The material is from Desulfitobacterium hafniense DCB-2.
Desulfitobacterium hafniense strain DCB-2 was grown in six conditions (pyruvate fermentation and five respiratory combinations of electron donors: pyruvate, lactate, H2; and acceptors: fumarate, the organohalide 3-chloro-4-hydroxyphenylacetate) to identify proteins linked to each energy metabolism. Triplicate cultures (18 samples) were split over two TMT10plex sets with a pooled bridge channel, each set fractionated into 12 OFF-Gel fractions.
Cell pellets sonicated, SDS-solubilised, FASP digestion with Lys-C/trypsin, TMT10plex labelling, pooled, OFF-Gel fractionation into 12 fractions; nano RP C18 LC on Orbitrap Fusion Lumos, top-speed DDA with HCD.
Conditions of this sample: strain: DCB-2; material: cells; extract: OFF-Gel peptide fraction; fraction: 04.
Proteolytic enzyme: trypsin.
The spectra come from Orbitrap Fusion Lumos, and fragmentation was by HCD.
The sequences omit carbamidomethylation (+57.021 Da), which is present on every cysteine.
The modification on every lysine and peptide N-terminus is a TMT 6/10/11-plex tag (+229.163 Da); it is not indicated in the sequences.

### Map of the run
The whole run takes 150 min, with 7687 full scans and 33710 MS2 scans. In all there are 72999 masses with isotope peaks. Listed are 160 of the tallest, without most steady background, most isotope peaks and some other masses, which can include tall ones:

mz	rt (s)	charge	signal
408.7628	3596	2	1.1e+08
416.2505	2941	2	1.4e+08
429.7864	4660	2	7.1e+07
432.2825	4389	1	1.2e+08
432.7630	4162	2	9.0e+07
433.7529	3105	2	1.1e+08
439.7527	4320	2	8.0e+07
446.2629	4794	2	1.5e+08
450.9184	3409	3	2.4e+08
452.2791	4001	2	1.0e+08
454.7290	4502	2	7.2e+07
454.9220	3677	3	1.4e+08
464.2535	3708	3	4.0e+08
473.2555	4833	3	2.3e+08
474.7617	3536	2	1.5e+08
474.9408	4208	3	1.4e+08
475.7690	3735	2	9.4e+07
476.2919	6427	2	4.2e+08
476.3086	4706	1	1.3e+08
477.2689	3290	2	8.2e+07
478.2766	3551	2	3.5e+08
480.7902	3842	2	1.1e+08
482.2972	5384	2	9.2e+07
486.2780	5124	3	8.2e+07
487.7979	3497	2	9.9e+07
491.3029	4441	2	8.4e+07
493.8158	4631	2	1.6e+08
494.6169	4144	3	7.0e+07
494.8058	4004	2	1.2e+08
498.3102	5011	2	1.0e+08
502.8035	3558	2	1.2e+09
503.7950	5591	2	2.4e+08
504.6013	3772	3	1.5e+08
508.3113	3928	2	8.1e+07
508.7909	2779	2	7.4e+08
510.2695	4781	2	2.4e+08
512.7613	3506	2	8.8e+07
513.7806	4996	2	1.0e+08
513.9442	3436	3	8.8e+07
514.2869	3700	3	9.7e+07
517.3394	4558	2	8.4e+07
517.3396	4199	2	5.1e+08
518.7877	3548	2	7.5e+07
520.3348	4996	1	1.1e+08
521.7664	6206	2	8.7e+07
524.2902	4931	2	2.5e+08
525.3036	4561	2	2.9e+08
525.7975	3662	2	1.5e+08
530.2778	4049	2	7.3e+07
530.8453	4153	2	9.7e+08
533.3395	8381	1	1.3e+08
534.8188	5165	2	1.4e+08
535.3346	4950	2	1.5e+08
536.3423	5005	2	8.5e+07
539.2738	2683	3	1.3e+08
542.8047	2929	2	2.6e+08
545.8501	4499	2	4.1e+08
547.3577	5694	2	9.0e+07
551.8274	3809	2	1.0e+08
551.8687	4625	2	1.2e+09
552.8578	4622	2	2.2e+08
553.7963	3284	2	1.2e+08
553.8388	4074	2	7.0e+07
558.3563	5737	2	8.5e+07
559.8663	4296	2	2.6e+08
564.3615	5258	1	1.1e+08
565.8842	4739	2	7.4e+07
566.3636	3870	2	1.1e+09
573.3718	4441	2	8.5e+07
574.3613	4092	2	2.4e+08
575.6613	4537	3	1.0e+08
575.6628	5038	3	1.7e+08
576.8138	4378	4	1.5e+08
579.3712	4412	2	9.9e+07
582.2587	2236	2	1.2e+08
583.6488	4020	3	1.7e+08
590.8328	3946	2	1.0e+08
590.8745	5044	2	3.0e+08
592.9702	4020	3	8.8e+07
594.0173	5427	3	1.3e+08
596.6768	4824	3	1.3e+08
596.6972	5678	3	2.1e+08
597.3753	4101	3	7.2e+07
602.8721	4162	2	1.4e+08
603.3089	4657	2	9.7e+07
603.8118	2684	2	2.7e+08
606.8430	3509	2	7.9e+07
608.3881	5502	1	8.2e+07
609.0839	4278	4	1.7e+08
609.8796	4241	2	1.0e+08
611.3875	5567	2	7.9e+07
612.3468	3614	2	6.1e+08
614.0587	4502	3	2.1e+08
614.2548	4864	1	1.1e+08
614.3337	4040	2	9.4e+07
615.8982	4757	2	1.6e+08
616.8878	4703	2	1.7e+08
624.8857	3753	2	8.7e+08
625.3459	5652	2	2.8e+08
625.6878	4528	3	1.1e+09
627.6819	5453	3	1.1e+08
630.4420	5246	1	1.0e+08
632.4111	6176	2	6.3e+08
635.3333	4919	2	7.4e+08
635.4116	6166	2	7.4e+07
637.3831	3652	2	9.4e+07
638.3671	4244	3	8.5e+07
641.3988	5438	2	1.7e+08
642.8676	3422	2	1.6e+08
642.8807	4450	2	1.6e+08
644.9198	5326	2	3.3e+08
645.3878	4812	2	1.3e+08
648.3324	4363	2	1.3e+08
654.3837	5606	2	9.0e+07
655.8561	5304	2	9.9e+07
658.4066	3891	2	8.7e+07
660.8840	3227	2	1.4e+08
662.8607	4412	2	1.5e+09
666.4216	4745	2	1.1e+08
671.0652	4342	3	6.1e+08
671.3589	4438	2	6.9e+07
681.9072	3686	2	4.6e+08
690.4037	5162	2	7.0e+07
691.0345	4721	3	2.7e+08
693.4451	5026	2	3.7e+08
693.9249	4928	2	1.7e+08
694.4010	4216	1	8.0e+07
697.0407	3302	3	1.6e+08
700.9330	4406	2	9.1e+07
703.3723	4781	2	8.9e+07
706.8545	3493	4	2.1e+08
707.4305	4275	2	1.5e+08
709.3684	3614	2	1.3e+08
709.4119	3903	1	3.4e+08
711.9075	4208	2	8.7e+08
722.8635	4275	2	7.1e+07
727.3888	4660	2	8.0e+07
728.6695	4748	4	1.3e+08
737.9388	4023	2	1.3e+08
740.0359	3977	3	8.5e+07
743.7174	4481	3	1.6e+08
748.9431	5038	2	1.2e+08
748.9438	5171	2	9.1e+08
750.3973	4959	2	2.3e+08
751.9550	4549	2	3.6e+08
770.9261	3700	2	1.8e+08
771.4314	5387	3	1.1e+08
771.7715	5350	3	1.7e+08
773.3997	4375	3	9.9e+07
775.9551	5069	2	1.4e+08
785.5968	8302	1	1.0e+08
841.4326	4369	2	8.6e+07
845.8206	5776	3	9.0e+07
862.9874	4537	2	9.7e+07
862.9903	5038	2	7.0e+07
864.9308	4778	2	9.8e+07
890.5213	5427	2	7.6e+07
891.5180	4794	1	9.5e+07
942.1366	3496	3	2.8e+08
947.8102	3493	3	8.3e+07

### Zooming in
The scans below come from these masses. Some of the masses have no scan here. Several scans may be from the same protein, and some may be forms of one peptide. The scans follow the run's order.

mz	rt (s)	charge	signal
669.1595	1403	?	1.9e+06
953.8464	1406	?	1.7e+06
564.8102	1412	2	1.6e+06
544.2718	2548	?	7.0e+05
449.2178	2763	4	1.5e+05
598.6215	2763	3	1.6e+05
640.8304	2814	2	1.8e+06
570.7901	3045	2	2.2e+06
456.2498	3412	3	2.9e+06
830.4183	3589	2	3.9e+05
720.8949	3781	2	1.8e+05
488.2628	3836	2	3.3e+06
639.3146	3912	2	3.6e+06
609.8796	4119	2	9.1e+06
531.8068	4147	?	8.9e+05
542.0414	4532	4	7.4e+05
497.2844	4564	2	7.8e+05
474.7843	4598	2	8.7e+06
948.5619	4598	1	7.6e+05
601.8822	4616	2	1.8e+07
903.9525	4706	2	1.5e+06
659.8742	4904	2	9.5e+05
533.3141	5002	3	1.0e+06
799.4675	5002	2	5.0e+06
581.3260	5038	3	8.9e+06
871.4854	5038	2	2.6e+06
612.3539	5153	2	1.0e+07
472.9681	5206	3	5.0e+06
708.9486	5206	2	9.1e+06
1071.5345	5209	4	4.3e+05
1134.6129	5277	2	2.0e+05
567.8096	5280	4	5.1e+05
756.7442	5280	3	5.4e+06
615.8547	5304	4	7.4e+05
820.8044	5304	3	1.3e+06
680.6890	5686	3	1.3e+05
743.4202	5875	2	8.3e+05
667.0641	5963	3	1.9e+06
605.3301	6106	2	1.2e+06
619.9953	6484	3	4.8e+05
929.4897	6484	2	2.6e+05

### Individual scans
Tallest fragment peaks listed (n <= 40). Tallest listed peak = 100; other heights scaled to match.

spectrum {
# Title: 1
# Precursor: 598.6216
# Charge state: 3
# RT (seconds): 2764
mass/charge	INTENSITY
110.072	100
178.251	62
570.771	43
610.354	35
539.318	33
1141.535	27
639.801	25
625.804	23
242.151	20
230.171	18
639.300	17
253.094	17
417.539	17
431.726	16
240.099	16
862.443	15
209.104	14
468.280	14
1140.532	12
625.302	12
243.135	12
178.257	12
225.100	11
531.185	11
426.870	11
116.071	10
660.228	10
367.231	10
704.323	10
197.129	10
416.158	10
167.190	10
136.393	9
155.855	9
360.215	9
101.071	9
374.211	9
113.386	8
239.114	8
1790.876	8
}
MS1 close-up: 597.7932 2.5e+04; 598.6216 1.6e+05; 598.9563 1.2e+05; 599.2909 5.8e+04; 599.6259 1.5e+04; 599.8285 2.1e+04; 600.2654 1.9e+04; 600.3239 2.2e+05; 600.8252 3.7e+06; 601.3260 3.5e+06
Assignment: HTAAHDYDHEQQL (confidence 0.99)
Peak labels: 101.071 imm. Q | 110.072 imm. H | 209.104 int. AH | 225.100 int. HD-CO | 230.171 cleaved tag | 242.151 y2-H2O | 243.135 y2-NH3 | 253.094 int. HD | 367.231 b1 | 374.211 b5^2+ | 416.158 int. HDY | 431.726 b6^2+ | 468.280 b2 | 531.185 int. HDYD | 539.318 b3 | 570.771 b8^2+ | 610.354 b4 | 639.300 b9^2+ | 639.801 b9^2+ isotope | 862.443 b6 | 1140.532 b8

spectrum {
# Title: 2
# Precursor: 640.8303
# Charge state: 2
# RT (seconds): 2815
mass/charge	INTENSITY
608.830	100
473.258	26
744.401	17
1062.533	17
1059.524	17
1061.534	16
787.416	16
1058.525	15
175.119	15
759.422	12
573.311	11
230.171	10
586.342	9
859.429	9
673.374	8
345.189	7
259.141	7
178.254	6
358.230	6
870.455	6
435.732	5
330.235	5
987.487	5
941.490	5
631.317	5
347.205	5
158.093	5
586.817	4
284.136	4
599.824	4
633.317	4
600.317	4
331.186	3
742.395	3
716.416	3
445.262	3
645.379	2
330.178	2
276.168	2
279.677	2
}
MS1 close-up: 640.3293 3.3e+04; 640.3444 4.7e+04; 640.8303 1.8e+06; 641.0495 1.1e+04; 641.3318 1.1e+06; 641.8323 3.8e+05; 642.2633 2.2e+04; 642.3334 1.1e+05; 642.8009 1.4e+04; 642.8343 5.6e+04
Assignment: QDISNM[Oxidation]ATR (confidence 0.99)
Peak labels: 158.093 y1-NH3 | 175.119 y1 | 230.171 cleaved tag | 259.141 y2-NH3 | 276.168 y2 | 330.178 y3-NH3 | 330.235 a1 | 347.205 y3 | 358.230 b1 | 445.262 a2 | 473.258 b2 | 586.342 b3 | 608.830 precursor-CH4SO^2+ | 631.317 y6-CH4SO | 645.379 a4 | 673.374 b4 | 744.401 y7-CH4SO | 759.422 a5 | 787.416 b5 | 859.429 y8-CH4SO | 870.455 b6-CH4SO | 941.490 b7-CH4SO | 987.487 b7-H2O

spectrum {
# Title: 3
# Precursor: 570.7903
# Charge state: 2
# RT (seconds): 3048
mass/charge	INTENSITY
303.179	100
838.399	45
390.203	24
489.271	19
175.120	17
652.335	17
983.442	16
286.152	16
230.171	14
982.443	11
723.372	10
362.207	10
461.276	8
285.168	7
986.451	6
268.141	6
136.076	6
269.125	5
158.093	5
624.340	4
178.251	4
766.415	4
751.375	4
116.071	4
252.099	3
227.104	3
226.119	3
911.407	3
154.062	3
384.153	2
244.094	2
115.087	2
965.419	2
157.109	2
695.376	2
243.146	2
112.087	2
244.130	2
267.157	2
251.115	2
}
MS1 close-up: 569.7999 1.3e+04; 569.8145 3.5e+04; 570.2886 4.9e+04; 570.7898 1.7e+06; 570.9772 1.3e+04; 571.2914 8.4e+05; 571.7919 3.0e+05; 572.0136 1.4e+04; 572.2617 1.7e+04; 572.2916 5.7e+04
Assignment: CVYADQR (confidence 0.99)
Peak labels: 112.087 imm. R-NH3 | 136.076 imm. Y | 157.109 y1-H2O | 158.093 y1-NH3 | 175.120 y1 | 230.171 cleaved tag | 244.094 int. DQ | 285.168 y2-H2O | 286.152 y2-NH3 | 303.179 y2 | 362.207 a1 | 390.203 b1 | 461.276 a2 | 489.271 b2 | 624.340 a3 | 652.335 b3 | 695.376 a4 | 723.372 b4 | 751.375 y6 | 838.399 b5

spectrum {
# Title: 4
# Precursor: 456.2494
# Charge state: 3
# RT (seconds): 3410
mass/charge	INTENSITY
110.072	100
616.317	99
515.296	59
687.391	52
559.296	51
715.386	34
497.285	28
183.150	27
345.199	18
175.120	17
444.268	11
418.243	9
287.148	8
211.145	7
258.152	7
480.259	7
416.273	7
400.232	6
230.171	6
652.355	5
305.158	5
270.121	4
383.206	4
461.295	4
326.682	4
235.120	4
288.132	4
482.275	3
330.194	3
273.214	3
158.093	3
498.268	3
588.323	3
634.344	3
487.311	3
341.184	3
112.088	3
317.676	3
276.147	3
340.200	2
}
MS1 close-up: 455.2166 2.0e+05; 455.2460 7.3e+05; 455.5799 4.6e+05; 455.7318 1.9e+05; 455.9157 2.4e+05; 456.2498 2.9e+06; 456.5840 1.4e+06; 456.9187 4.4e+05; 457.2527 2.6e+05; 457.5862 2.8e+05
Assignment: unidentified

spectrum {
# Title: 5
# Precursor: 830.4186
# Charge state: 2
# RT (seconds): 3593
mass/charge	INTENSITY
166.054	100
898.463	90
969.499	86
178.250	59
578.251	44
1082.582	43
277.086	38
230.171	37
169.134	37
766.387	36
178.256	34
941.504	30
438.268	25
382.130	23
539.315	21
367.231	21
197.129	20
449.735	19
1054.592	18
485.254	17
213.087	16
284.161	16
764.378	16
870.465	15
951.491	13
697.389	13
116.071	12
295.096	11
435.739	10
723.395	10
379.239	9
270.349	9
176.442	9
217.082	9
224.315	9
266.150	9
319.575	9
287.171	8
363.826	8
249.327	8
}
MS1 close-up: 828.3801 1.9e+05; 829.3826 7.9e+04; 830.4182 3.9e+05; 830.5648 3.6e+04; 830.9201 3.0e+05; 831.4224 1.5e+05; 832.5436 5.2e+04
Assignment: HATGTSNAIPVSEM[Oxidation] (confidence 0.99)
Peak labels: 166.054 y1 | 169.134 int. PV-CO | 197.129 int. PV | 217.082 int. SE | 230.171 cleaved tag | 266.150 int. PVS-H2O | 277.086 y2-H2O | 284.161 int. PVS | 295.096 y2 | 367.231 b1 | 382.130 y3 | 438.268 b2 | 449.735 b7^2+ | 485.254 b8^2+ | 539.315 b3 | 578.251 y5 | 697.389 b5 | 870.465 a7 | 898.463 b7 | 941.504 a8 | 951.491 b8-H2O | 969.499 b8 | 1054.592 a9 | 1082.582 b9

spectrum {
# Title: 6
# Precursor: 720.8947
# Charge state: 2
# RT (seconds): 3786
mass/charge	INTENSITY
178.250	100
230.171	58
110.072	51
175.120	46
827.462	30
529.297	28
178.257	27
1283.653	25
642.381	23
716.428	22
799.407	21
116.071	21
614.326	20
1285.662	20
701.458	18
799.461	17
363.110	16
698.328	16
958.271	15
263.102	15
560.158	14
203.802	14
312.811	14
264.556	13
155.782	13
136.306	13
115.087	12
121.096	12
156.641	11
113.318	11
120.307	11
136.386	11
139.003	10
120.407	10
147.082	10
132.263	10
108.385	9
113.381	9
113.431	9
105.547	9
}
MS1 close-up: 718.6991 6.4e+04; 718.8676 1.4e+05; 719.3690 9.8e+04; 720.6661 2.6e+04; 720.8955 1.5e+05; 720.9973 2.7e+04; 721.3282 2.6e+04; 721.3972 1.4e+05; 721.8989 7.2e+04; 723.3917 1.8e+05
Assignment: ANNLGQPGLGDR (confidence 0.60)
Peak labels: 175.120 y1 | 230.171 cleaved tag | 529.297 b3 | 614.326 y6 | 642.381 b4 | 799.407 y8 | 799.461 a6 | 827.462 b6

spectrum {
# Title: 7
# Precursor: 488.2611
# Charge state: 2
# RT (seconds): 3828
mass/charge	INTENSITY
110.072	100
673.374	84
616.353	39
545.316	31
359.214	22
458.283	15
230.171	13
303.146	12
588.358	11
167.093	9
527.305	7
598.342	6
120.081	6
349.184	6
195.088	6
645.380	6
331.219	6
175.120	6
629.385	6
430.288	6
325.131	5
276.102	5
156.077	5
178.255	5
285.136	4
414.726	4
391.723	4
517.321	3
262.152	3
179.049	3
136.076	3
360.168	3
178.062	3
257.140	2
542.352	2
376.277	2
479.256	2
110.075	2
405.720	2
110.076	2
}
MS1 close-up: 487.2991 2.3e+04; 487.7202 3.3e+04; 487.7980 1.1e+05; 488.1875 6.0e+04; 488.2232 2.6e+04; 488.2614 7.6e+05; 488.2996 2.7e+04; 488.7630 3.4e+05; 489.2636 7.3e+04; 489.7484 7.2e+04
Assignment: EVSAGHF (confidence 0.98)
Peak labels: 110.072 imm. H | 120.081 imm. F | 167.093 int. GH-CO | 195.088 int. GH | 230.171 cleaved tag | 285.136 y2-H2O | 303.146 y2 | 331.219 a1 | 359.214 b1 | 360.168 y3 | 405.720 b6^2+ | 430.288 a2 | 458.283 b2 | 479.256 precursor-H2O^2+ | 517.321 a3 | 527.305 b3-H2O | 545.316 b3 | 588.358 a4 | 598.342 b4-H2O | 616.353 b4 | 645.380 a5 | 673.374 b5

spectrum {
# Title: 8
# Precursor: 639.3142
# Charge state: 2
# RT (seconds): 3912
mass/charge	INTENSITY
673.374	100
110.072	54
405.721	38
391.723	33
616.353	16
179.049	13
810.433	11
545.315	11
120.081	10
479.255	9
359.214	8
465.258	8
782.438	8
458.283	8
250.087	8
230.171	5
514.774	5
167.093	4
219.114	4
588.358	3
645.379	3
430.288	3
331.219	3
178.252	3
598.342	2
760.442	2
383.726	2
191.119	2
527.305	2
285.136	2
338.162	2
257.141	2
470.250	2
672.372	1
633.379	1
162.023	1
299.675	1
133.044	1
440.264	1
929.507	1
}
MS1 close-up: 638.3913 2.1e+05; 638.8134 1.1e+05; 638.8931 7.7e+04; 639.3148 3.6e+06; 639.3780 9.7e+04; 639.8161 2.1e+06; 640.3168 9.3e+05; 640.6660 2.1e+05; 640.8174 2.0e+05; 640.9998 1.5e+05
Compared with scan 7, the neutral mass is about 302.11 Da heavier. Shared peaks include that scan's b1, b2, b3, b4, b5 and b6^2+.
Assignment: EVSAGHFAAC (confidence 0.99)
Peak labels: 110.072 imm. H | 120.081 imm. F | 133.044 imm. C(cam) | 179.049 y1 | 191.119 int. FA-CO | 219.114 int. FA | 230.171 cleaved tag | 250.087 y2 | 257.141 int. HF-CO | 285.136 int. HF | 331.219 a1 | 359.214 b1 | 405.721 b6^2+ | 430.288 a2 | 458.283 b2 | 470.250 b7-H2O^2+ | 479.255 b7^2+ | 514.774 b8^2+ | 527.305 b3-H2O | 545.315 b3 | 588.358 a4 | 598.342 b4-H2O | 616.353 b4 | 645.379 a5 | 673.374 b5 | 782.438 a6 | 810.433 b6

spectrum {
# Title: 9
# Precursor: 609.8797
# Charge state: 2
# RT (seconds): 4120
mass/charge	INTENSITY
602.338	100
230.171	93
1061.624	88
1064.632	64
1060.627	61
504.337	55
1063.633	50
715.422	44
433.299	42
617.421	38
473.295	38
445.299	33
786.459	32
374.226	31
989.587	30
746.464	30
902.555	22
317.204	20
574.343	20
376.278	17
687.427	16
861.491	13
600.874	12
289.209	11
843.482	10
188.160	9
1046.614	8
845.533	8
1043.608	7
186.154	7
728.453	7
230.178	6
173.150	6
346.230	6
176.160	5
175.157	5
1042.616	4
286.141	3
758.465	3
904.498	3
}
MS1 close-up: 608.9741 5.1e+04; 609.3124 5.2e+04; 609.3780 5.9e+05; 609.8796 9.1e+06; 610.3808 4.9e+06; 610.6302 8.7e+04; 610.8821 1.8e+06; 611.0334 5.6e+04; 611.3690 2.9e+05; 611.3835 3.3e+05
Assignment: SGVEIAGK (confidence 0.99)
Peak labels: 230.171 cleaved tag | 286.141 int. GVE | 289.209 a1 | 317.204 b1 | 346.230 a2 | 374.226 b2 | 376.278 y1 | 433.299 y2 | 445.299 a3 | 473.295 b3 | 504.337 y3 | 574.343 a4 | 600.874 precursor-H2O^2+ | 602.338 b4 | 617.421 y4 | 687.427 a5 | 715.422 b5 | 728.453 y5-H2O | 746.464 y5 | 758.465 a6 | 786.459 b6 | 843.482 b7 | 845.533 y6 | 902.555 y7

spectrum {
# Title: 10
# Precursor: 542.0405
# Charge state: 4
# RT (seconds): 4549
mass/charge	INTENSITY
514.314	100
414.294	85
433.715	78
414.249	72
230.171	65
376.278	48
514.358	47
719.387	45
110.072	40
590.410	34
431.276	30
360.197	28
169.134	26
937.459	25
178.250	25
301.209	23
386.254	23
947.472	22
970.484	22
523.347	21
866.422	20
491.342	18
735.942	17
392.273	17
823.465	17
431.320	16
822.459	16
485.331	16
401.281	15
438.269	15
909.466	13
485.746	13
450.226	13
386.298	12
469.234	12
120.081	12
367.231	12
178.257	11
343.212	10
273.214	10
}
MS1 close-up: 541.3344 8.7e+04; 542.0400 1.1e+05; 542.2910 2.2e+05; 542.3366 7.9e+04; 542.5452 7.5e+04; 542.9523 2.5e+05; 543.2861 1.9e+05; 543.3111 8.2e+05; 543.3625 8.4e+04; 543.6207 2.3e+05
Assignment: HATGTSN[Deamidated]AIPVSEM[Oxidation]FK (confidence 0.65)
Peak labels: 110.072 imm. H | 120.081 imm. F | 230.171 cleaved tag | 367.231 b1 | 376.278 y1 | 438.269 b2 | 450.226 b7^2+ | 485.746 b8^2+ | 523.347 y2 | 822.459 y5-CH4SO | 970.484 b8

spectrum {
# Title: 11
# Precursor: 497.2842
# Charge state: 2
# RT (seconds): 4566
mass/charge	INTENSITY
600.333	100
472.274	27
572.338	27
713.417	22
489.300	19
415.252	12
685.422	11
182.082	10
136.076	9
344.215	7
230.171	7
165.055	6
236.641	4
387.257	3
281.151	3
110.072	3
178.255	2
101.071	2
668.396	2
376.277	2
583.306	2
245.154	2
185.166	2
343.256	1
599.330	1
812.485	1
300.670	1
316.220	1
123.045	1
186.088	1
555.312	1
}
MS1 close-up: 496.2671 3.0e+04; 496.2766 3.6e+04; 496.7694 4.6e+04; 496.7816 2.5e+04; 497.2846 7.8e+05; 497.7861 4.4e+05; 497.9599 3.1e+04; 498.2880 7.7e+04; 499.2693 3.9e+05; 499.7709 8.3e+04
Assignment: NAGQIVY (confidence 0.99)
Peak labels: 101.071 imm. Q | 136.076 imm. Y | 182.082 y1 | 186.088 int. GQ | 230.171 cleaved tag | 281.151 y2 | 316.220 a1 | 344.215 b1 | 387.257 a2 | 415.252 b2 | 472.274 b3 | 572.338 a4 | 583.306 b4-NH3 | 600.333 b4 | 685.422 a5 | 713.417 b5 | 812.485 b6

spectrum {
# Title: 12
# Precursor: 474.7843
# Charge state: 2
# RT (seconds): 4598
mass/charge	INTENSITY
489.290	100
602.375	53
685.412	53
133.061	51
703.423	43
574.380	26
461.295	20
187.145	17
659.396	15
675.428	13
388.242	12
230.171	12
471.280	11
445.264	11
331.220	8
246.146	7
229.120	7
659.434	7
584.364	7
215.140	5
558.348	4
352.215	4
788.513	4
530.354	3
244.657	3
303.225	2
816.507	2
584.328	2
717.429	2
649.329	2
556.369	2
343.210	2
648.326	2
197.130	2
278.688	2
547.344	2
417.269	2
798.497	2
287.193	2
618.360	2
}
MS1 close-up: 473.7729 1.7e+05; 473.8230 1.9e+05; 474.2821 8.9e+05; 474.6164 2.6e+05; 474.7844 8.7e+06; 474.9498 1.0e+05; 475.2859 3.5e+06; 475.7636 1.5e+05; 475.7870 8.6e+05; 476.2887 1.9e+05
Assignment: TGTITLN (confidence 0.99)
Peak labels: 133.061 y1 | 187.145 int. TI-CO | 197.130 int. TI-H2O | 215.140 int. TI | 229.120 y2-NH3 | 230.171 cleaved tag | 246.146 y2 | 303.225 a1 | 331.220 b1 | 388.242 b2 | 461.295 a3 | 471.280 b3-H2O | 489.290 b3 | 574.380 a4 | 584.364 b4-H2O | 602.375 b4 | 675.428 a5 | 685.412 b5-H2O | 703.423 b5 | 788.513 a6 | 798.497 b6-H2O | 816.507 b6

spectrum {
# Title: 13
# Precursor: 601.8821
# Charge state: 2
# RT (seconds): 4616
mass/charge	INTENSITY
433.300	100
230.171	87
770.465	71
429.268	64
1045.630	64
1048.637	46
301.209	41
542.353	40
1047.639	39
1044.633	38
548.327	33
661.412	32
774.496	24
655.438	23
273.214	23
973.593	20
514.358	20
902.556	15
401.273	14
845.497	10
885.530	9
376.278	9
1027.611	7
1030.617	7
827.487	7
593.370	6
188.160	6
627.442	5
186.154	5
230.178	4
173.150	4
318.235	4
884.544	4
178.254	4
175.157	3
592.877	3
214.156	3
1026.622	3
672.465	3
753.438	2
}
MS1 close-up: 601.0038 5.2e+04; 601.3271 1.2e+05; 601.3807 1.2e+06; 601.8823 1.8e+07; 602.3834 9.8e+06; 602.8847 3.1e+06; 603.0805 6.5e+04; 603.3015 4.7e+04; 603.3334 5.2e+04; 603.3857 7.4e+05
Assignment: AQLLDGK (confidence 0.99)
Peak labels: 230.171 cleaved tag | 273.214 a1 | 301.209 b1 | 376.278 y1 | 401.273 a2 | 429.268 b2 | 433.300 y2 | 514.358 a3 | 542.353 b3 | 548.327 y3 | 592.877 precursor-H2O^2+ | 593.370 precursor-NH3^2+ | 627.442 a4 | 655.438 b4 | 661.412 y4 | 753.438 b5-NH3 | 770.465 b5 | 774.496 y5 | 827.487 b6 | 884.544 y6-H2O | 885.530 y6-NH3 | 902.556 y6

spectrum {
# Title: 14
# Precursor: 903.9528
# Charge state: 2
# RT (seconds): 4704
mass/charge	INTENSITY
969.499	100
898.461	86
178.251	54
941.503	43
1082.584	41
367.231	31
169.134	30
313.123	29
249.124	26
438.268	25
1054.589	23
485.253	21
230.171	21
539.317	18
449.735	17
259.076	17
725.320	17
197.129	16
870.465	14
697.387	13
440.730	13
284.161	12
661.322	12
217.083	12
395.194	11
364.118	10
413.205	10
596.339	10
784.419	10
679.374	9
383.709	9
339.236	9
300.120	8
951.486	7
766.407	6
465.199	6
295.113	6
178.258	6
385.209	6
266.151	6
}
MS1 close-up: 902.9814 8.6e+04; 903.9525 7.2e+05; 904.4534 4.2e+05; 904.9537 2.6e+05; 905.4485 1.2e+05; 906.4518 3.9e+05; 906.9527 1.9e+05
Relative to scan 5, this peptide measures about 147.07 Da heavier. The peaks in common include scan 5's b2, b3, b5, b7, b7^2+, b8, b8^2+ and b9. Moved by the same mass: scan 5's y1 to 313.123 (y2 here), y5 to 725.320 (y6 here).
Assignment: HATGTSNAIPVSEM[Oxidation]F (confidence 0.99)
Peak labels: 169.134 int. PV-CO | 197.129 int. PV | 217.083 int. SE | 230.171 cleaved tag | 249.124 y2-CH4SO | 266.151 int. PVS-H2O | 284.161 int. PVS | 295.113 y2-H2O | 313.123 y2 | 339.236 a1 | 364.118 int. SEM[Oxidation] | 367.231 b1 | 413.205 int. PVSE | 438.268 b2 | 440.730 b7-H2O^2+ | 449.735 b7^2+ | 465.199 y4-CH4SO | 485.253 b8^2+ | 539.317 b3 | 596.339 b4 | 661.322 y6-CH4SO | 679.374 b5-H2O | 697.387 b5 | 725.320 y6 | 766.407 b6-H2O | 784.419 b6 | 870.465 a7 | 898.461 b7 | 941.503 a8 | 951.486 b8-H2O | 969.499 b8 | 1054.589 a9 | 1082.584 b9

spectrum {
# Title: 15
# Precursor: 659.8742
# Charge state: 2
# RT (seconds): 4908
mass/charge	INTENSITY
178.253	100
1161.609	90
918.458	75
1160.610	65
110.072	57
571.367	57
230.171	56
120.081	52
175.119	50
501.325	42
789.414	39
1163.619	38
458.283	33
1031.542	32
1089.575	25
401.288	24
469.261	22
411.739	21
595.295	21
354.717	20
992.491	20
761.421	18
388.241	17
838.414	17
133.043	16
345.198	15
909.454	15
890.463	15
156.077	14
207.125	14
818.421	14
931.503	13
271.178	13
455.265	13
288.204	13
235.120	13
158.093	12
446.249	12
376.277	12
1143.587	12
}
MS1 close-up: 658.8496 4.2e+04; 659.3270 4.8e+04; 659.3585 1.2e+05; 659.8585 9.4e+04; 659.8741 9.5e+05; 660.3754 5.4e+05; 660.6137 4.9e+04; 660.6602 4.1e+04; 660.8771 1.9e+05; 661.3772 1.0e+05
Assignment: GTLCQELLR (confidence 0.99)
Peak labels: 133.043 imm. C(cam) | 158.093 y1-NH3 | 175.119 y1 | 230.171 cleaved tag | 271.178 y2-NH3 | 288.204 y2 | 388.241 b2 | 401.288 y3 | 501.325 b3 | 761.421 a5 | 789.414 b5 | 818.421 y6 | 890.463 a6 | 918.458 b6 | 931.503 y7 | 1031.542 b7

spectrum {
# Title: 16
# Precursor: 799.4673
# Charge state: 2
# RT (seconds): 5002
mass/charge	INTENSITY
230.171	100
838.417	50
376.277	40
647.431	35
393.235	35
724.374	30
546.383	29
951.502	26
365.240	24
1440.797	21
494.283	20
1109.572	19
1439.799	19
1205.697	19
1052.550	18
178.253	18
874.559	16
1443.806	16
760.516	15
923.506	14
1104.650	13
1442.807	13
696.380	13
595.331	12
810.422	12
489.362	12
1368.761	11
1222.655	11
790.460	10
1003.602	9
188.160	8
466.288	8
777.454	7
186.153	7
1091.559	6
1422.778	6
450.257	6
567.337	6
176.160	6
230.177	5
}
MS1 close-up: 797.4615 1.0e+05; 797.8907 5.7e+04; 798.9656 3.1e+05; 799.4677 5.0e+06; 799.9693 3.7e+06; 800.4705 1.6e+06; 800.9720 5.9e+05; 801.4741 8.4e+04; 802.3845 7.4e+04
Assignment: YTTENLTGLK (confidence 0.99)
Peak labels: 230.171 cleaved tag | 365.240 a1 | 376.277 y1 | 393.235 b1 | 466.288 a2 | 489.362 y2 | 494.283 b2 | 546.383 y3 | 567.337 a3 | 595.331 b3 | 647.431 y4 | 696.380 a4 | 724.374 b4 | 760.516 y5 | 790.460 precursor-H2O^2+ | 810.422 a5 | 838.417 b5 | 874.559 y6 | 923.506 a6 | 951.502 b6 | 1003.602 y7 | 1052.550 b7 | 1091.559 b8-H2O | 1104.650 y8 | 1109.572 b8 | 1205.697 y9 | 1222.655 b9

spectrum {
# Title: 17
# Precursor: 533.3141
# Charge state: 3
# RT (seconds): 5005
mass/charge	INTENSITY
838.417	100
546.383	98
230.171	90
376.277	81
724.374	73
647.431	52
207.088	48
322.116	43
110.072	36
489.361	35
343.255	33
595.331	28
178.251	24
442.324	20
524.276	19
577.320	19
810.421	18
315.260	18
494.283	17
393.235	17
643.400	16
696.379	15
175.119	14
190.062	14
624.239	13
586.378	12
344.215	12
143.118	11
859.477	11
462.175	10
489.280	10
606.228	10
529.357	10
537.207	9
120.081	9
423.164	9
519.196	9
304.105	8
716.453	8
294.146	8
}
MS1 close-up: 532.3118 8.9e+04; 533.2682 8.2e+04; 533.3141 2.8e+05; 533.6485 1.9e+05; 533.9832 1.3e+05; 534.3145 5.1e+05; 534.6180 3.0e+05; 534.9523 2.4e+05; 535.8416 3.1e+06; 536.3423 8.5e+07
Same neutral mass as scan 16, in a different charge state and at about the same time. Recurring here: scan 16's b2, b3, b4, b5, y1, y2, y3 and y4.
Assignment: YTTENLTGLK (confidence 0.99)
Peak labels: 230.171 cleaved tag | 376.277 y1 | 393.235 b1 | 489.361 y2 | 494.283 b2 | 529.357 y3-NH3 | 546.383 y3 | 577.320 b3-H2O | 595.331 b3 | 647.431 y4 | 696.379 a4 | 724.374 b4 | 810.421 a5 | 838.417 b5

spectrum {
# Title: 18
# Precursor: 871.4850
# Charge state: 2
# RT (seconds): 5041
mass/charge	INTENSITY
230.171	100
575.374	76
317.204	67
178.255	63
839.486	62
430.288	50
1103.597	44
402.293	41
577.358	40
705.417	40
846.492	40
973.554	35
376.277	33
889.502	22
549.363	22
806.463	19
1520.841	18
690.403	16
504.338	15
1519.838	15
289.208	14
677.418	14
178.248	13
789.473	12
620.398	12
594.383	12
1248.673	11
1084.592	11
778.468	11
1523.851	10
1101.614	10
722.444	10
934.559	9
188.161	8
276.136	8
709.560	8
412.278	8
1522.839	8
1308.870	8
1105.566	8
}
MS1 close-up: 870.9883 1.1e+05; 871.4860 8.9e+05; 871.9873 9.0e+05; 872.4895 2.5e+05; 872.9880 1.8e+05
Assignment: SIFQTM[Oxidation]VDAQK (confidence 0.99)
Peak labels: 230.171 cleaved tag | 276.136 int. FQ | 289.208 a1 | 317.204 b1 | 376.277 y1 | 402.293 a2 | 412.278 b2-H2O | 430.288 b2 | 504.338 y2 | 549.363 a3 | 575.374 y3 | 577.358 b3 | 677.418 a4 | 690.403 y4 | 705.417 b4 | 778.468 a5 | 789.473 y5 | 806.463 b5 | 839.486 precursor-CH4SO^2+ | 889.502 b6-CH4SO | 973.554 y7-CH4SO | 1101.614 y8-CH4SO | 1103.597 b8-CH4SO

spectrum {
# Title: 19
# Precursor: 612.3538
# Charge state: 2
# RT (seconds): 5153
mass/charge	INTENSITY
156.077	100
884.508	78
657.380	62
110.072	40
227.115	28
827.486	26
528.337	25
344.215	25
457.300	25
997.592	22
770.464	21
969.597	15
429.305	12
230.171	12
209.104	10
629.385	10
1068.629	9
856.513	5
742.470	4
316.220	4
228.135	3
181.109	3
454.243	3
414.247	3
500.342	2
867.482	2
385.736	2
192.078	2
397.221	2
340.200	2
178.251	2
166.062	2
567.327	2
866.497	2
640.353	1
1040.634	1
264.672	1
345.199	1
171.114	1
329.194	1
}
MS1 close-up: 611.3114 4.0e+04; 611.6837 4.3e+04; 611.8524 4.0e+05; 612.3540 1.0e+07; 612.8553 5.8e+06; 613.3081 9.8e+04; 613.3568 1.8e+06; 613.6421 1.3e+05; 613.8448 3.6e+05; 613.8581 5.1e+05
Assignment: NIAELGGLAH (confidence 0.99)
Peak labels: 110.072 imm. H | 156.077 y1 | 171.114 int. LG | 209.104 y2-H2O | 227.115 y2 | 228.135 int. LGG | 230.171 cleaved tag | 316.220 a1 | 340.200 y3 | 344.215 b1 | 397.221 y4 | 429.305 a2 | 454.243 y5 | 457.300 b2 | 500.342 a3 | 528.337 b3 | 567.327 y6 | 629.385 a4 | 640.353 b4-NH3 | 657.380 b4 | 742.470 a5 | 770.464 b5 | 827.486 b6 | 856.513 a7 | 866.497 b7-H2O | 867.482 b7-NH3 | 884.508 b7 | 969.597 a8 | 997.592 b8 | 1040.634 a9 | 1068.629 b9

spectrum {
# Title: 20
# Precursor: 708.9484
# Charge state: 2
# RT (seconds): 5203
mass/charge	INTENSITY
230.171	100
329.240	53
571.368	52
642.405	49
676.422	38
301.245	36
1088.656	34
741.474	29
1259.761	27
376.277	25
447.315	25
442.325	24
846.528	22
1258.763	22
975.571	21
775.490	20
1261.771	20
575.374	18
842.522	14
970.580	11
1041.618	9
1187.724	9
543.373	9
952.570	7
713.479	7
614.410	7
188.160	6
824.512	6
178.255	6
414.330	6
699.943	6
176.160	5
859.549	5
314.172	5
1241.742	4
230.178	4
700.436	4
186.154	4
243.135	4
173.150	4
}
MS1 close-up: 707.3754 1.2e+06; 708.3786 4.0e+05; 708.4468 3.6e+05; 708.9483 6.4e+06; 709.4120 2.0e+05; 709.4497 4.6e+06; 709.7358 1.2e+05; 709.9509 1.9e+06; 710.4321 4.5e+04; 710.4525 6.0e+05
Assignment: VLEAVTQAK (confidence 0.99)
Peak labels: 230.171 cleaved tag | 243.135 int. LE | 301.245 a1 | 314.172 int. LEA | 329.240 b1 | 376.277 y1 | 414.330 a2 | 442.325 b2 | 447.315 y2 | 543.373 a3 | 571.368 b3 | 575.374 y3 | 614.410 a4 | 642.405 b4 | 676.422 y4 | 699.943 precursor-H2O^2+ | 700.436 precursor-NH3^2+ | 713.479 a5 | 741.474 b5 | 775.490 y5 | 824.512 b6-H2O | 842.522 b6 | 846.528 y6 | 952.570 b7-H2O | 970.580 b7 | 975.571 y7 | 1041.618 b8 | 1088.656 y8

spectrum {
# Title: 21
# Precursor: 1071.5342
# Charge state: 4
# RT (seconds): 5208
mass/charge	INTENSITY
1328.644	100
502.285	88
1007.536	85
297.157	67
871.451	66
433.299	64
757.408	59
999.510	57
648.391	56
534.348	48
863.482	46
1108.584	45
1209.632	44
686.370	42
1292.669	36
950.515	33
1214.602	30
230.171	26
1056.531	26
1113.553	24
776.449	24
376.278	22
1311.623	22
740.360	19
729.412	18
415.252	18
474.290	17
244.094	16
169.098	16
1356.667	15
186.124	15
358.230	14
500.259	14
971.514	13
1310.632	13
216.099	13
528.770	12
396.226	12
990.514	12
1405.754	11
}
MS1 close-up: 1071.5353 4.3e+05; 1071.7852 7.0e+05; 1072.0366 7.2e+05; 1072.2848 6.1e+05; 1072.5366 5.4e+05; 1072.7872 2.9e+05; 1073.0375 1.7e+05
Assignment: GAGSPSANQGGTNPAQVGLGSM[Oxidation]VSSIDQIM[Oxidation]TTGSSQNTGK (confidence 0.99)
Peak labels: 169.098 int. PA | 216.099 int. TN | 230.171 cleaved tag | 244.094 int. DQ | 297.157 int. PAQ | 358.230 b2 | 376.278 y1 | 396.226 int. PAQV | 415.252 b3 | 433.299 y2 | 474.290 a4 | 502.285 b4 | 534.348 y3 | 648.391 y4 | 686.370 b6 | 729.412 a7 | 757.408 b7 | 776.449 y5 | 863.482 y6 | 871.451 b8 | 950.515 y7 | 971.514 a9 | 990.514 y8-NH3 | 999.510 b9 | 1007.536 y8 | 1056.531 b10 | 1108.584 y9 | 1113.553 b11 | 1209.632 y10 | 1214.602 b12 | 1292.669 y11-CH4SO | 1310.632 b13-H2O | 1311.623 b13-NH3 | 1328.644 b13 | 1356.667 y11 | 1405.754 y12-CH4SO

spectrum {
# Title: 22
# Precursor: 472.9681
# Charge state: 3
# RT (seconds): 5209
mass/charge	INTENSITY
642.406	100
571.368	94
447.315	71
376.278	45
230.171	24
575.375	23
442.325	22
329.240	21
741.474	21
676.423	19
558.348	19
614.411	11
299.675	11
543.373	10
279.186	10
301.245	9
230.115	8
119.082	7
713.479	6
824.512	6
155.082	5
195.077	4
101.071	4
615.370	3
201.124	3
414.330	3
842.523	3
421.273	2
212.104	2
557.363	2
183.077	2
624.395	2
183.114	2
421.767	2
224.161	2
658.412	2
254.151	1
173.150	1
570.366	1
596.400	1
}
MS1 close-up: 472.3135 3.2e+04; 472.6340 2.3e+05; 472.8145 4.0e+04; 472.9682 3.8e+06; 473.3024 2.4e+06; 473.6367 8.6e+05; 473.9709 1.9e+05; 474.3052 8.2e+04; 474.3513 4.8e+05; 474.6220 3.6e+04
Same neutral mass as scan 20, in a different charge state and at about the same time. Recurring here: scan 20's b3, b4, b5, b6, y1, y2, y3 and y4.
Assignment: VLEAVTQAK (confidence 0.99)
Peak labels: 101.071 imm. Q | 183.114 int. VT-H2O | 201.124 int. VT | 212.104 int. TQ-H2O | 224.161 y2^2+ | 230.115 int. TQ | 230.171 cleaved tag | 301.245 a1 | 329.240 b1 | 376.278 y1 | 414.330 a2 | 442.325 b2 | 447.315 y2 | 543.373 a3 | 557.363 y3-H2O | 558.348 y3-NH3 | 571.368 b3 | 575.375 y3 | 614.411 a4 | 624.395 b4-H2O | 642.406 b4 | 658.412 y4-H2O | 676.423 y4 | 713.479 a5 | 741.474 b5 | 824.512 b6-H2O | 842.523 b6

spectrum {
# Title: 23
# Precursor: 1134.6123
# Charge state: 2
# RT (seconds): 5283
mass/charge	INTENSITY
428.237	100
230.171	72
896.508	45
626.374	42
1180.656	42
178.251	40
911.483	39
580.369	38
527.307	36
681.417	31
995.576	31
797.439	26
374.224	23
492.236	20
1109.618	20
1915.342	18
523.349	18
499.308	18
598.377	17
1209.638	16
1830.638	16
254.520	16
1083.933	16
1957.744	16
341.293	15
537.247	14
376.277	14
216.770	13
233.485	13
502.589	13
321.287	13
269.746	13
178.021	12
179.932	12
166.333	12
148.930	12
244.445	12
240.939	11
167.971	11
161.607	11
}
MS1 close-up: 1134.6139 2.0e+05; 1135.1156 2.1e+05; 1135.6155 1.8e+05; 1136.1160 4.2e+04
Assignment: M[Oxidation]DVVGNNIANVNTTGFK (confidence 0.99)
Peak labels: 230.171 cleaved tag | 376.277 y1 | 428.237 b2-CH4SO | 492.236 b2 | 523.349 y2 | 527.307 b3-CH4SO | 580.369 y3 | 626.374 b4-CH4SO | 681.417 y4 | 797.439 b6-CH4SO | 896.508 y6 | 911.483 b7-CH4SO | 995.576 y7 | 1109.618 y8 | 1180.656 y9

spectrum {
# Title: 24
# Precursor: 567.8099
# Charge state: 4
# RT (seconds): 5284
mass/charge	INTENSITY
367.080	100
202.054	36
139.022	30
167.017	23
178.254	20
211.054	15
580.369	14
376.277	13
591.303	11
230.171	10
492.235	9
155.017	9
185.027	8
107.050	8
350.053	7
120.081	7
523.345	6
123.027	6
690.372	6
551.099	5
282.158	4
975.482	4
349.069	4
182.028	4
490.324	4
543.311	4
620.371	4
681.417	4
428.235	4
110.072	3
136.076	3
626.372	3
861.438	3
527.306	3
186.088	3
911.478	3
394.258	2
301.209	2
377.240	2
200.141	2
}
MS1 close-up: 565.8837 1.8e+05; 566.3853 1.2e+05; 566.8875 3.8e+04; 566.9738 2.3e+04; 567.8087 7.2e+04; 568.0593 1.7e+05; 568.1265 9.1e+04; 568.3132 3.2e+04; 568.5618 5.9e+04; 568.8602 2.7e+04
Same neutral mass as scan 23, in a different charge state and at about the same time. Shared peaks include that scan's b2, y1, y2, y3 and y4.
Assignment: M[Oxidation]DVVGNNIANVNTTGFK (confidence 0.99)
Peak labels: 120.081 imm. F | 230.171 cleaved tag | 376.277 y1 | 428.235 b2-CH4SO | 492.235 b2 | 523.345 y2 | 527.306 b3-CH4SO | 580.369 y3 | 591.303 b3 | 626.372 b4-CH4SO | 681.417 y4 | 690.372 b4 | 861.438 b6 | 911.478 b7-CH4SO | 975.482 b7

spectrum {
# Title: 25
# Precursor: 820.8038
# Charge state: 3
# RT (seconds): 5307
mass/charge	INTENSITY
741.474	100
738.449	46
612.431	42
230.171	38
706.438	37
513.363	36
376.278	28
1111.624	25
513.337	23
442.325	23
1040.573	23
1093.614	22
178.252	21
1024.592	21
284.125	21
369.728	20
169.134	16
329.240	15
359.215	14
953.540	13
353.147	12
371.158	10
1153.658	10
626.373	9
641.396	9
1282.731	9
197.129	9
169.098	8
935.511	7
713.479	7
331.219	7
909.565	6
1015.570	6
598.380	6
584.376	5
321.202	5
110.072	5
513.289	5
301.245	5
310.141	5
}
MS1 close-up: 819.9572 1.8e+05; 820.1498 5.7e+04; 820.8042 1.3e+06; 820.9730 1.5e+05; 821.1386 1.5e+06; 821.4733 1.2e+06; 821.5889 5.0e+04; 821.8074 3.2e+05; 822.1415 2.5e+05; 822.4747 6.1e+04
Assignment: VIAVEPADSPVLSGGTPGAHK (confidence 0.99)
Peak labels: 110.072 imm. H | 169.098 int. PA | 169.134 int. PV-CO | 197.129 int. PV | 230.171 cleaved tag | 284.125 int. PAD | 301.245 a1 | 321.202 y4^2+ | 329.240 b1 | 369.728 y5^2+ | 371.158 int. PADS | 376.278 y1 | 442.325 b2 | 513.337 y2 | 513.363 b3 | 584.376 y3 | 612.431 b4 | 641.396 y4 | 713.479 a5 | 738.449 y5 | 741.474 b5 | 909.565 b7 | 953.540 y8 | 1024.592 b8 | 1040.573 y9 | 1093.614 b9-H2O | 1111.624 b9 | 1153.658 y10

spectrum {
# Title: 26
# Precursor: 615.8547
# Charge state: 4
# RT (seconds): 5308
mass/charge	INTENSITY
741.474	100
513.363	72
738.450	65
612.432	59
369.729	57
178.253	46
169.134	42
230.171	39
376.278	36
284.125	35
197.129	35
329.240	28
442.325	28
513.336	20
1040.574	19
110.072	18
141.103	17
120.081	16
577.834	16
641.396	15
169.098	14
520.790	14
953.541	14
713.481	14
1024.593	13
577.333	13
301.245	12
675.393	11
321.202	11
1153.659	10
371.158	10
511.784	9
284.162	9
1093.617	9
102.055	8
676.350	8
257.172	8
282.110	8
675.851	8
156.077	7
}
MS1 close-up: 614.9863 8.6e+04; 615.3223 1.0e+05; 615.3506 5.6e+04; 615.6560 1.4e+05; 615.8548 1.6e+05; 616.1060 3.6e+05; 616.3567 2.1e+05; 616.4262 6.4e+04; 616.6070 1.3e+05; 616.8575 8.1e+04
Same neutral mass as scan 25, in a different charge state and at about the same time. Shared peaks include that scan's y2, y4, y4^2+, y5, y5^2+, y8, y9 and y10.
Assignment: VIAVEPADSPVLSGGTPGAHK (confidence 0.99)
Peak labels: 102.055 imm. E | 110.072 imm. H | 141.103 int. PA-CO | 169.098 int. PA | 169.134 int. PV-CO | 197.129 int. PV | 230.171 cleaved tag | 257.172 y2^2+ | 284.125 int. PAD | 284.162 int. SPV | 301.245 a1 | 321.202 y4^2+ | 329.240 b1 | 369.729 y5^2+ | 371.158 int. PADS | 376.278 y1 | 442.325 b2 | 511.784 y9-H2O^2+ | 513.336 y2 | 513.363 b3 | 520.790 y9^2+ | 577.333 y10^2+ | 577.834 y10^2+ isotope | 612.432 b4 | 641.396 y4 | 675.393 y12^2+ | 713.481 a5 | 738.450 y5 | 741.474 b5 | 953.541 y8 | 1024.593 b8 | 1040.574 y9 | 1093.617 b9-H2O | 1153.659 y10

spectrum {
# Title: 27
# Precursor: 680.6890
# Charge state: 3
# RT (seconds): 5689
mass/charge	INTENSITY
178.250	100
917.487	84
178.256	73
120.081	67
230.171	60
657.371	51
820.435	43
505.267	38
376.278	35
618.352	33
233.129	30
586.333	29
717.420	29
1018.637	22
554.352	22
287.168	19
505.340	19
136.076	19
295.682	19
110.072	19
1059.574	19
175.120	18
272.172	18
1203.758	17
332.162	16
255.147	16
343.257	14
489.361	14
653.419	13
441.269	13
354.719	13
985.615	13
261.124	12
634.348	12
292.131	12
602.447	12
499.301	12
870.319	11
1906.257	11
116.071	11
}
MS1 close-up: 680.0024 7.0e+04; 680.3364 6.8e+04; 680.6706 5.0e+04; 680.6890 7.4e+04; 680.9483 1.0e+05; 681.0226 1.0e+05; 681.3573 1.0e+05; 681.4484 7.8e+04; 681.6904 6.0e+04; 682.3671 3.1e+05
Assignment: M[Dioxidation]QIVFQDPYASLNPR (confidence 0.90)
Peak labels: 120.081 imm. F | 136.076 imm. Y | 175.120 y1 | 230.171 cleaved tag | 255.147 y2-NH3 | 272.172 y2 | 332.162 int. PYA | 499.301 y4 | 586.333 y5 | 634.348 b3 | 657.371 y6 | 820.435 y7 | 917.487 y8

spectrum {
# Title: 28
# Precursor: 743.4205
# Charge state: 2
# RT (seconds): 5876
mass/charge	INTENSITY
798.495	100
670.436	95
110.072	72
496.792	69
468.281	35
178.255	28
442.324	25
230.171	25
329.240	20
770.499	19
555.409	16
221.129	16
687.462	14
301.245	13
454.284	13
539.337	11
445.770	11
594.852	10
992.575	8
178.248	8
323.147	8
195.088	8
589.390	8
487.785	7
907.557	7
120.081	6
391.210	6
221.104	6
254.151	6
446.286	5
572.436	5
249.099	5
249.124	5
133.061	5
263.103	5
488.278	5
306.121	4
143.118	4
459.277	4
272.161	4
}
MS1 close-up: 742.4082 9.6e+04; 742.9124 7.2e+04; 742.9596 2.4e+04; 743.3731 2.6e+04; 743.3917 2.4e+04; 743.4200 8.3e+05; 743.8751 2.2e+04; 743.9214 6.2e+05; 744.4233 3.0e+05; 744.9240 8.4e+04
Assignment: VLLDQHGITFN (confidence 0.99)
Peak labels: 110.072 imm. H | 120.081 imm. F | 133.061 y1 | 195.088 int. HG | 221.129 int. TF-CO | 230.171 cleaved tag | 249.124 int. TF | 254.151 int. GIT-H2O | 263.103 y2-NH3 | 272.161 int. GIT | 301.245 a1 | 323.147 int. QHG | 329.240 b1 | 442.324 b2 | 459.277 b6-H2O^2+ | 468.281 b6^2+ | 487.785 b7-H2O^2+ | 488.278 b7-NH3^2+ | 496.792 b7^2+ | 555.409 b3 | 594.852 b9-H2O^2+ | 670.436 b4 | 770.499 a5 | 798.495 b5 | 992.575 b7

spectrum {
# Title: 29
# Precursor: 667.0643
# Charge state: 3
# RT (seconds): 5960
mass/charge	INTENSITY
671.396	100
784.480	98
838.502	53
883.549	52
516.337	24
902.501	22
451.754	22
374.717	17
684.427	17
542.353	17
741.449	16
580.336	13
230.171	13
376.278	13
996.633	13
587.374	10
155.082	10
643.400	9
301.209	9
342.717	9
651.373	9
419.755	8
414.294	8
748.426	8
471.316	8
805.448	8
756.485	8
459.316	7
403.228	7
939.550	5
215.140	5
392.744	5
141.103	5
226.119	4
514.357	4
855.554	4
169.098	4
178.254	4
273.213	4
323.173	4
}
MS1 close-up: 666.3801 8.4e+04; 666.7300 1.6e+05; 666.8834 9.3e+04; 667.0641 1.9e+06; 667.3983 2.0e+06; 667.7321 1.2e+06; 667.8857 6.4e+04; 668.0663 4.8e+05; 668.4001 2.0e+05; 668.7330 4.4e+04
Assignment: ALGAELVLTPGPAGM[Oxidation]K (confidence 0.99)
Peak labels: 141.103 int. PA-CO | 155.082 int. PG | 169.098 int. PA | 215.140 int. LT | 226.119 int. GPA | 230.171 cleaved tag | 273.213 a1 | 301.209 b1 | 323.173 int. PGPA | 342.717 y5-CH4SO^2+ | 374.717 y5^2+ | 376.278 y1 | 403.228 y6^2+ | 414.294 b2 | 419.755 y7-CH4SO^2+ | 451.754 y7^2+ | 459.316 y2-CH4SO | 471.316 b3 | 514.357 a4 | 516.337 y3-CH4SO | 542.353 b4 | 580.336 y3 | 587.374 y4-CH4SO | 643.400 a5 | 651.373 y4 | 671.396 b5 | 684.427 y5-CH4SO | 741.449 y6-CH4SO | 748.426 y5 | 756.485 a6 | 784.480 b6 | 805.448 y6 | 838.502 y7-CH4SO | 855.554 a7 | 883.549 b7 | 902.501 y7 | 939.550 y8-CH4SO | 996.633 b8

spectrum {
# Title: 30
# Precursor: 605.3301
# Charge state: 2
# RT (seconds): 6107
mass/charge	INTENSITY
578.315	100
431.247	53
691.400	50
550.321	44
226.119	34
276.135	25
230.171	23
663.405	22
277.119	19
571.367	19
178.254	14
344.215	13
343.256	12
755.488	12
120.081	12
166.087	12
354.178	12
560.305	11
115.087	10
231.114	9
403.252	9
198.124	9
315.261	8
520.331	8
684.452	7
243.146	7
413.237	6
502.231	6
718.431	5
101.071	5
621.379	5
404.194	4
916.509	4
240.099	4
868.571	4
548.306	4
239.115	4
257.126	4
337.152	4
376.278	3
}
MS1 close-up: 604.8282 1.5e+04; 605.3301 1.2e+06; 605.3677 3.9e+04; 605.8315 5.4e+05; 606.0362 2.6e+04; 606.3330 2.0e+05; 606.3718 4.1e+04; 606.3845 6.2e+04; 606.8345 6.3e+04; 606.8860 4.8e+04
Assignment: NSFIPQQF (confidence 0.99)
Peak labels: 101.071 imm. Q | 120.081 imm. F | 166.087 y1 | 198.124 int. PQ-CO | 226.119 int. PQ | 230.171 cleaved tag | 257.126 int. QQ | 276.135 y2-H2O | 277.119 y2-NH3 | 344.215 b1 | 354.178 int. PQQ | 403.252 a2 | 404.194 y3-H2O | 413.237 b2-H2O | 431.247 b2 | 502.231 y4-NH3 | 550.321 a3 | 560.305 b3-H2O | 578.315 b3 | 663.405 a4 | 691.400 b4 | 916.509 b6

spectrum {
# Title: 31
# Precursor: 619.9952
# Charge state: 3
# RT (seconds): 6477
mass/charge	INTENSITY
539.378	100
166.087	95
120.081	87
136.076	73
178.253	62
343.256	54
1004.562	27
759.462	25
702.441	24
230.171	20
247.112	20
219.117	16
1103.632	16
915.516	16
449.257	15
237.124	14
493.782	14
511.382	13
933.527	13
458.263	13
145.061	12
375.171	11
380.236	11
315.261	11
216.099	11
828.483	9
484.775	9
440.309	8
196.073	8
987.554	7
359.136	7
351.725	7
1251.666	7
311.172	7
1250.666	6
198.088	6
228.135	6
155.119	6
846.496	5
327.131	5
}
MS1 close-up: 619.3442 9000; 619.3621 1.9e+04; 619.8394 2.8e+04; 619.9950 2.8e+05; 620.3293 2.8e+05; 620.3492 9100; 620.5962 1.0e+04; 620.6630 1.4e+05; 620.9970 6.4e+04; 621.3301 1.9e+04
Assignment: LPVYGSSAVM[Oxidation]VQSGAF (confidence 0.99)
Peak labels: 120.081 imm. F | 136.076 imm. Y | 145.061 int. GS | 166.087 y1 | 198.088 int. QS-H2O | 216.099 int. QS | 219.117 int. VM[Oxidation]-CO | 228.135 int. VQ | 230.171 cleaved tag | 237.124 y2 | 247.112 int. VM[Oxidation] | 315.261 a1 | 343.256 b1 | 375.171 int. M[Oxidation]VQ | 440.309 b2 | 511.382 a3 | 539.378 b3 | 702.441 b4 | 759.462 b5 | 828.483 b6-H2O | 846.496 b6 | 915.516 b7-H2O | 933.527 b7 | 1004.562 b8 | 1103.632 b9 | 1250.666 b10 | 1251.666 b10 isotope

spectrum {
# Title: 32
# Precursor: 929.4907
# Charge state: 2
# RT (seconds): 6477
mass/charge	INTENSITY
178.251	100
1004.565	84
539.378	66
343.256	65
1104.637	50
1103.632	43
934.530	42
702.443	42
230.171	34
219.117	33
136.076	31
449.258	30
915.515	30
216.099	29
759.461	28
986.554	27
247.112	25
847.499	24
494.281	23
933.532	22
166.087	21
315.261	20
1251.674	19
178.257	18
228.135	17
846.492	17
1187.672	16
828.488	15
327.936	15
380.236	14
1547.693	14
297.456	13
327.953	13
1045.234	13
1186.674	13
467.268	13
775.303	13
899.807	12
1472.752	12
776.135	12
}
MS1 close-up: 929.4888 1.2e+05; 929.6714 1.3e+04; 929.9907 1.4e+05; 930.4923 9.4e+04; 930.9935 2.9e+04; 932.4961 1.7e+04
Same neutral mass as scan 31, at another charge and at about the same time. The peaks in common include scan 31's b3, b4, b5, b6, b7, b8, b9 and y1.
Assignment: LPVYGSSAVM[Oxidation]VQSGAF (confidence 0.99)
Peak labels: 136.076 imm. Y | 166.087 y1 | 216.099 int. QS | 219.117 int. VM[Oxidation]-CO | 228.135 int. VQ | 230.171 cleaved tag | 247.112 int. VM[Oxidation] | 315.261 a1 | 343.256 b1 | 539.378 b3 | 702.443 b4 | 759.461 b5 | 828.488 b6-H2O | 846.492 b6 | 915.515 b7-H2O | 933.532 b7 | 986.554 b8-H2O | 1004.565 b8 | 1103.632 b9 | 1104.637 b9 isotope | 1186.674 b10-CH4SO | 1187.672 b10-CH4SO isotope

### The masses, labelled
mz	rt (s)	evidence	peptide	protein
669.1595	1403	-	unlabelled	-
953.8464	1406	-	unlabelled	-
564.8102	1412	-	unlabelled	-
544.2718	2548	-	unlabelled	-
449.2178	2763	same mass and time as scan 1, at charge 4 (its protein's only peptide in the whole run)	HTAAHDYDHEQQL	Uncharacterized protein (B8FZW5) (rests on one peptide)
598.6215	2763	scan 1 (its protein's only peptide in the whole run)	HTAAHDYDHEQQL	Uncharacterized protein (B8FZW5) (rests on one peptide)
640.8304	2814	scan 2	QDISNM[Oxidation]ATR	Uncharacterized protein (B8FVQ1)
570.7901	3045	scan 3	CVYADQR	Oligopeptide/dipeptide ABC transporter, ATPase subunit (B8FZX9)
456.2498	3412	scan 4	unlabelled	-
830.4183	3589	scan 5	HATGTSNAIPVSEM[Oxidation]	ABC transporter substrate-binding protein (B8FR72)
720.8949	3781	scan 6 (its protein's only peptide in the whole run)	ANNLGQPGLGDR (uncertain)	SNO glutamine amidotransferase (B8FXX2), if the peptide is right (rests on one peptide)
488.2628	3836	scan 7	EVSAGHF	Oligopeptide/dipeptide ABC transporter, ATPase subunit (B8FZX9)
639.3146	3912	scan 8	EVSAGHFAAC	Oligopeptide/dipeptide ABC transporter, ATPase subunit (B8FZX9)
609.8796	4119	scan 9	SGVEIAGK	folD2
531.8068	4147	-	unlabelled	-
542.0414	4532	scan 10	HATGTSN[Deamidated]AIPVSEM[Oxidation]FK (uncertain)	ABC transporter substrate-binding protein (B8FR72), if the peptide is right
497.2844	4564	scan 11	NAGQIVY	Flagellar hook protein FlgE (B8FTP1)
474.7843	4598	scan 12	TGTITLN	Flagellar hook protein FlgE (B8FTP1)
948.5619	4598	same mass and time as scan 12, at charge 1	TGTITLN	Flagellar hook protein FlgE (B8FTP1)
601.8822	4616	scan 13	AQLLDGK	folD2
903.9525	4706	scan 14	HATGTSNAIPVSEM[Oxidation]F	ABC transporter substrate-binding protein (B8FR72)
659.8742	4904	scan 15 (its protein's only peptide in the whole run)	GTLCQELLR	gmk (rests on one peptide)
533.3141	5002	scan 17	YTTENLTGLK	Asp23/Gls24 family envelope stress response protein (B8FS66)
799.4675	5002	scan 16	YTTENLTGLK	Asp23/Gls24 family envelope stress response protein (B8FS66)
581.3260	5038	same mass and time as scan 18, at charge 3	SIFQTM[Oxidation]VDAQK	ABC transporter substrate-binding protein (B8FR72)
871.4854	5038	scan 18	SIFQTM[Oxidation]VDAQK	ABC transporter substrate-binding protein (B8FR72)
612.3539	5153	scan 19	NIAELGGLAH	Proton-translocating NADH-quinone oxidoreductase, chain M (B8FRJ8)
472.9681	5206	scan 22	VLEAVTQAK	Proton-translocating NADH-quinone oxidoreductase, chain M (B8FRJ8)
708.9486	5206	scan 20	VLEAVTQAK	Proton-translocating NADH-quinone oxidoreductase, chain M (B8FRJ8)
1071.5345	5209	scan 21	GAGSPSANQGGTNPAQVGLGSM[Oxidation]VSSIDQIM[Oxidation]TTGSSQNTGK	Flagellar hook protein FlgE (B8FTP1)
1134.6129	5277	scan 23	M[Oxidation]DVVGNNIANVNTTGFK	Flagellar hook protein FlgE (B8FTP1)
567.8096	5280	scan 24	M[Oxidation]DVVGNNIANVNTTGFK	Flagellar hook protein FlgE (B8FTP1)
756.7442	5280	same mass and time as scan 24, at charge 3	M[Oxidation]DVVGNNIANVNTTGFK	Flagellar hook protein FlgE (B8FTP1)
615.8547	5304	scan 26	VIAVEPADSPVLSGGTPGAHK	cysteine synthase (B8G0Z3)
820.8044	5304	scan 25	VIAVEPADSPVLSGGTPGAHK	cysteine synthase (B8G0Z3)
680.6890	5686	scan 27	M[Dioxidation]QIVFQDPYASLNPR	Oligopeptide/dipeptide ABC transporter, ATPase subunit (B8FZX9)
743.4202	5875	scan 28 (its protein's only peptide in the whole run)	VLLDQHGITFN	Radical SAM domain protein (Q24RR0) (rests on one peptide)
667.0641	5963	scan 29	ALGAELVLTPGPAGM[Oxidation]K	cysteine synthase (B8G0Z3)
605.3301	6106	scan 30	NSFIPQQF	cysteine synthase (B8G0Z3)
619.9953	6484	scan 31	LPVYGSSAVM[Oxidation]VQSGAF	ABC transporter substrate-binding protein (B8FR72)
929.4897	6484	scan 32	LPVYGSSAVM[Oxidation]VQSGAF	ABC transporter substrate-binding protein (B8FR72)

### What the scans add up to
- Scans 3, 7, 8 and 27: 4 peptides of Oligopeptide/dipeptide ABC transporter, ATPase subunit (Dhaf_3017, B8FZX9). These scans cover residues 93-107, 294-300 and 310-319 of its 326 residues.
- Scans 5, 14, 18, 31 and 32: 4 peptides of ABC transporter substrate-binding protein (Dhaf_1947, B8FR72). These scans cover residues 85-95, 141-155 and 246-261 of its 327 residues. Scan 10 may belong here too.
- Scans 9 and 13: 2 peptides of Bifunctional protein FolD 2 (folD2, Q24UZ7). These scans cover residues 2-8 and 151-158 of its 284 residues.
- Scans 11, 12, 21, 23 and 24: 4 peptides of Flagellar hook protein FlgE (Dhaf_4124, B8FTP1). These scans cover residues 19-35, 51-90, 106-112 and 280-286 of its 426 residues.
- Scans 19, 20 and 22: 2 peptides of Proton-translocating NADH-quinone oxidoreductase, chain M (Dhaf_3742, B8FRJ8). These scans cover residues 377-386 and 506-514 of its 519 residues.
- Scans 25, 26, 29 and 30: 3 peptides of cysteine synthase (Dhaf_1149, B8G0Z3). These scans cover residues 111-126, 141-148 and 202-222 of its 311 residues.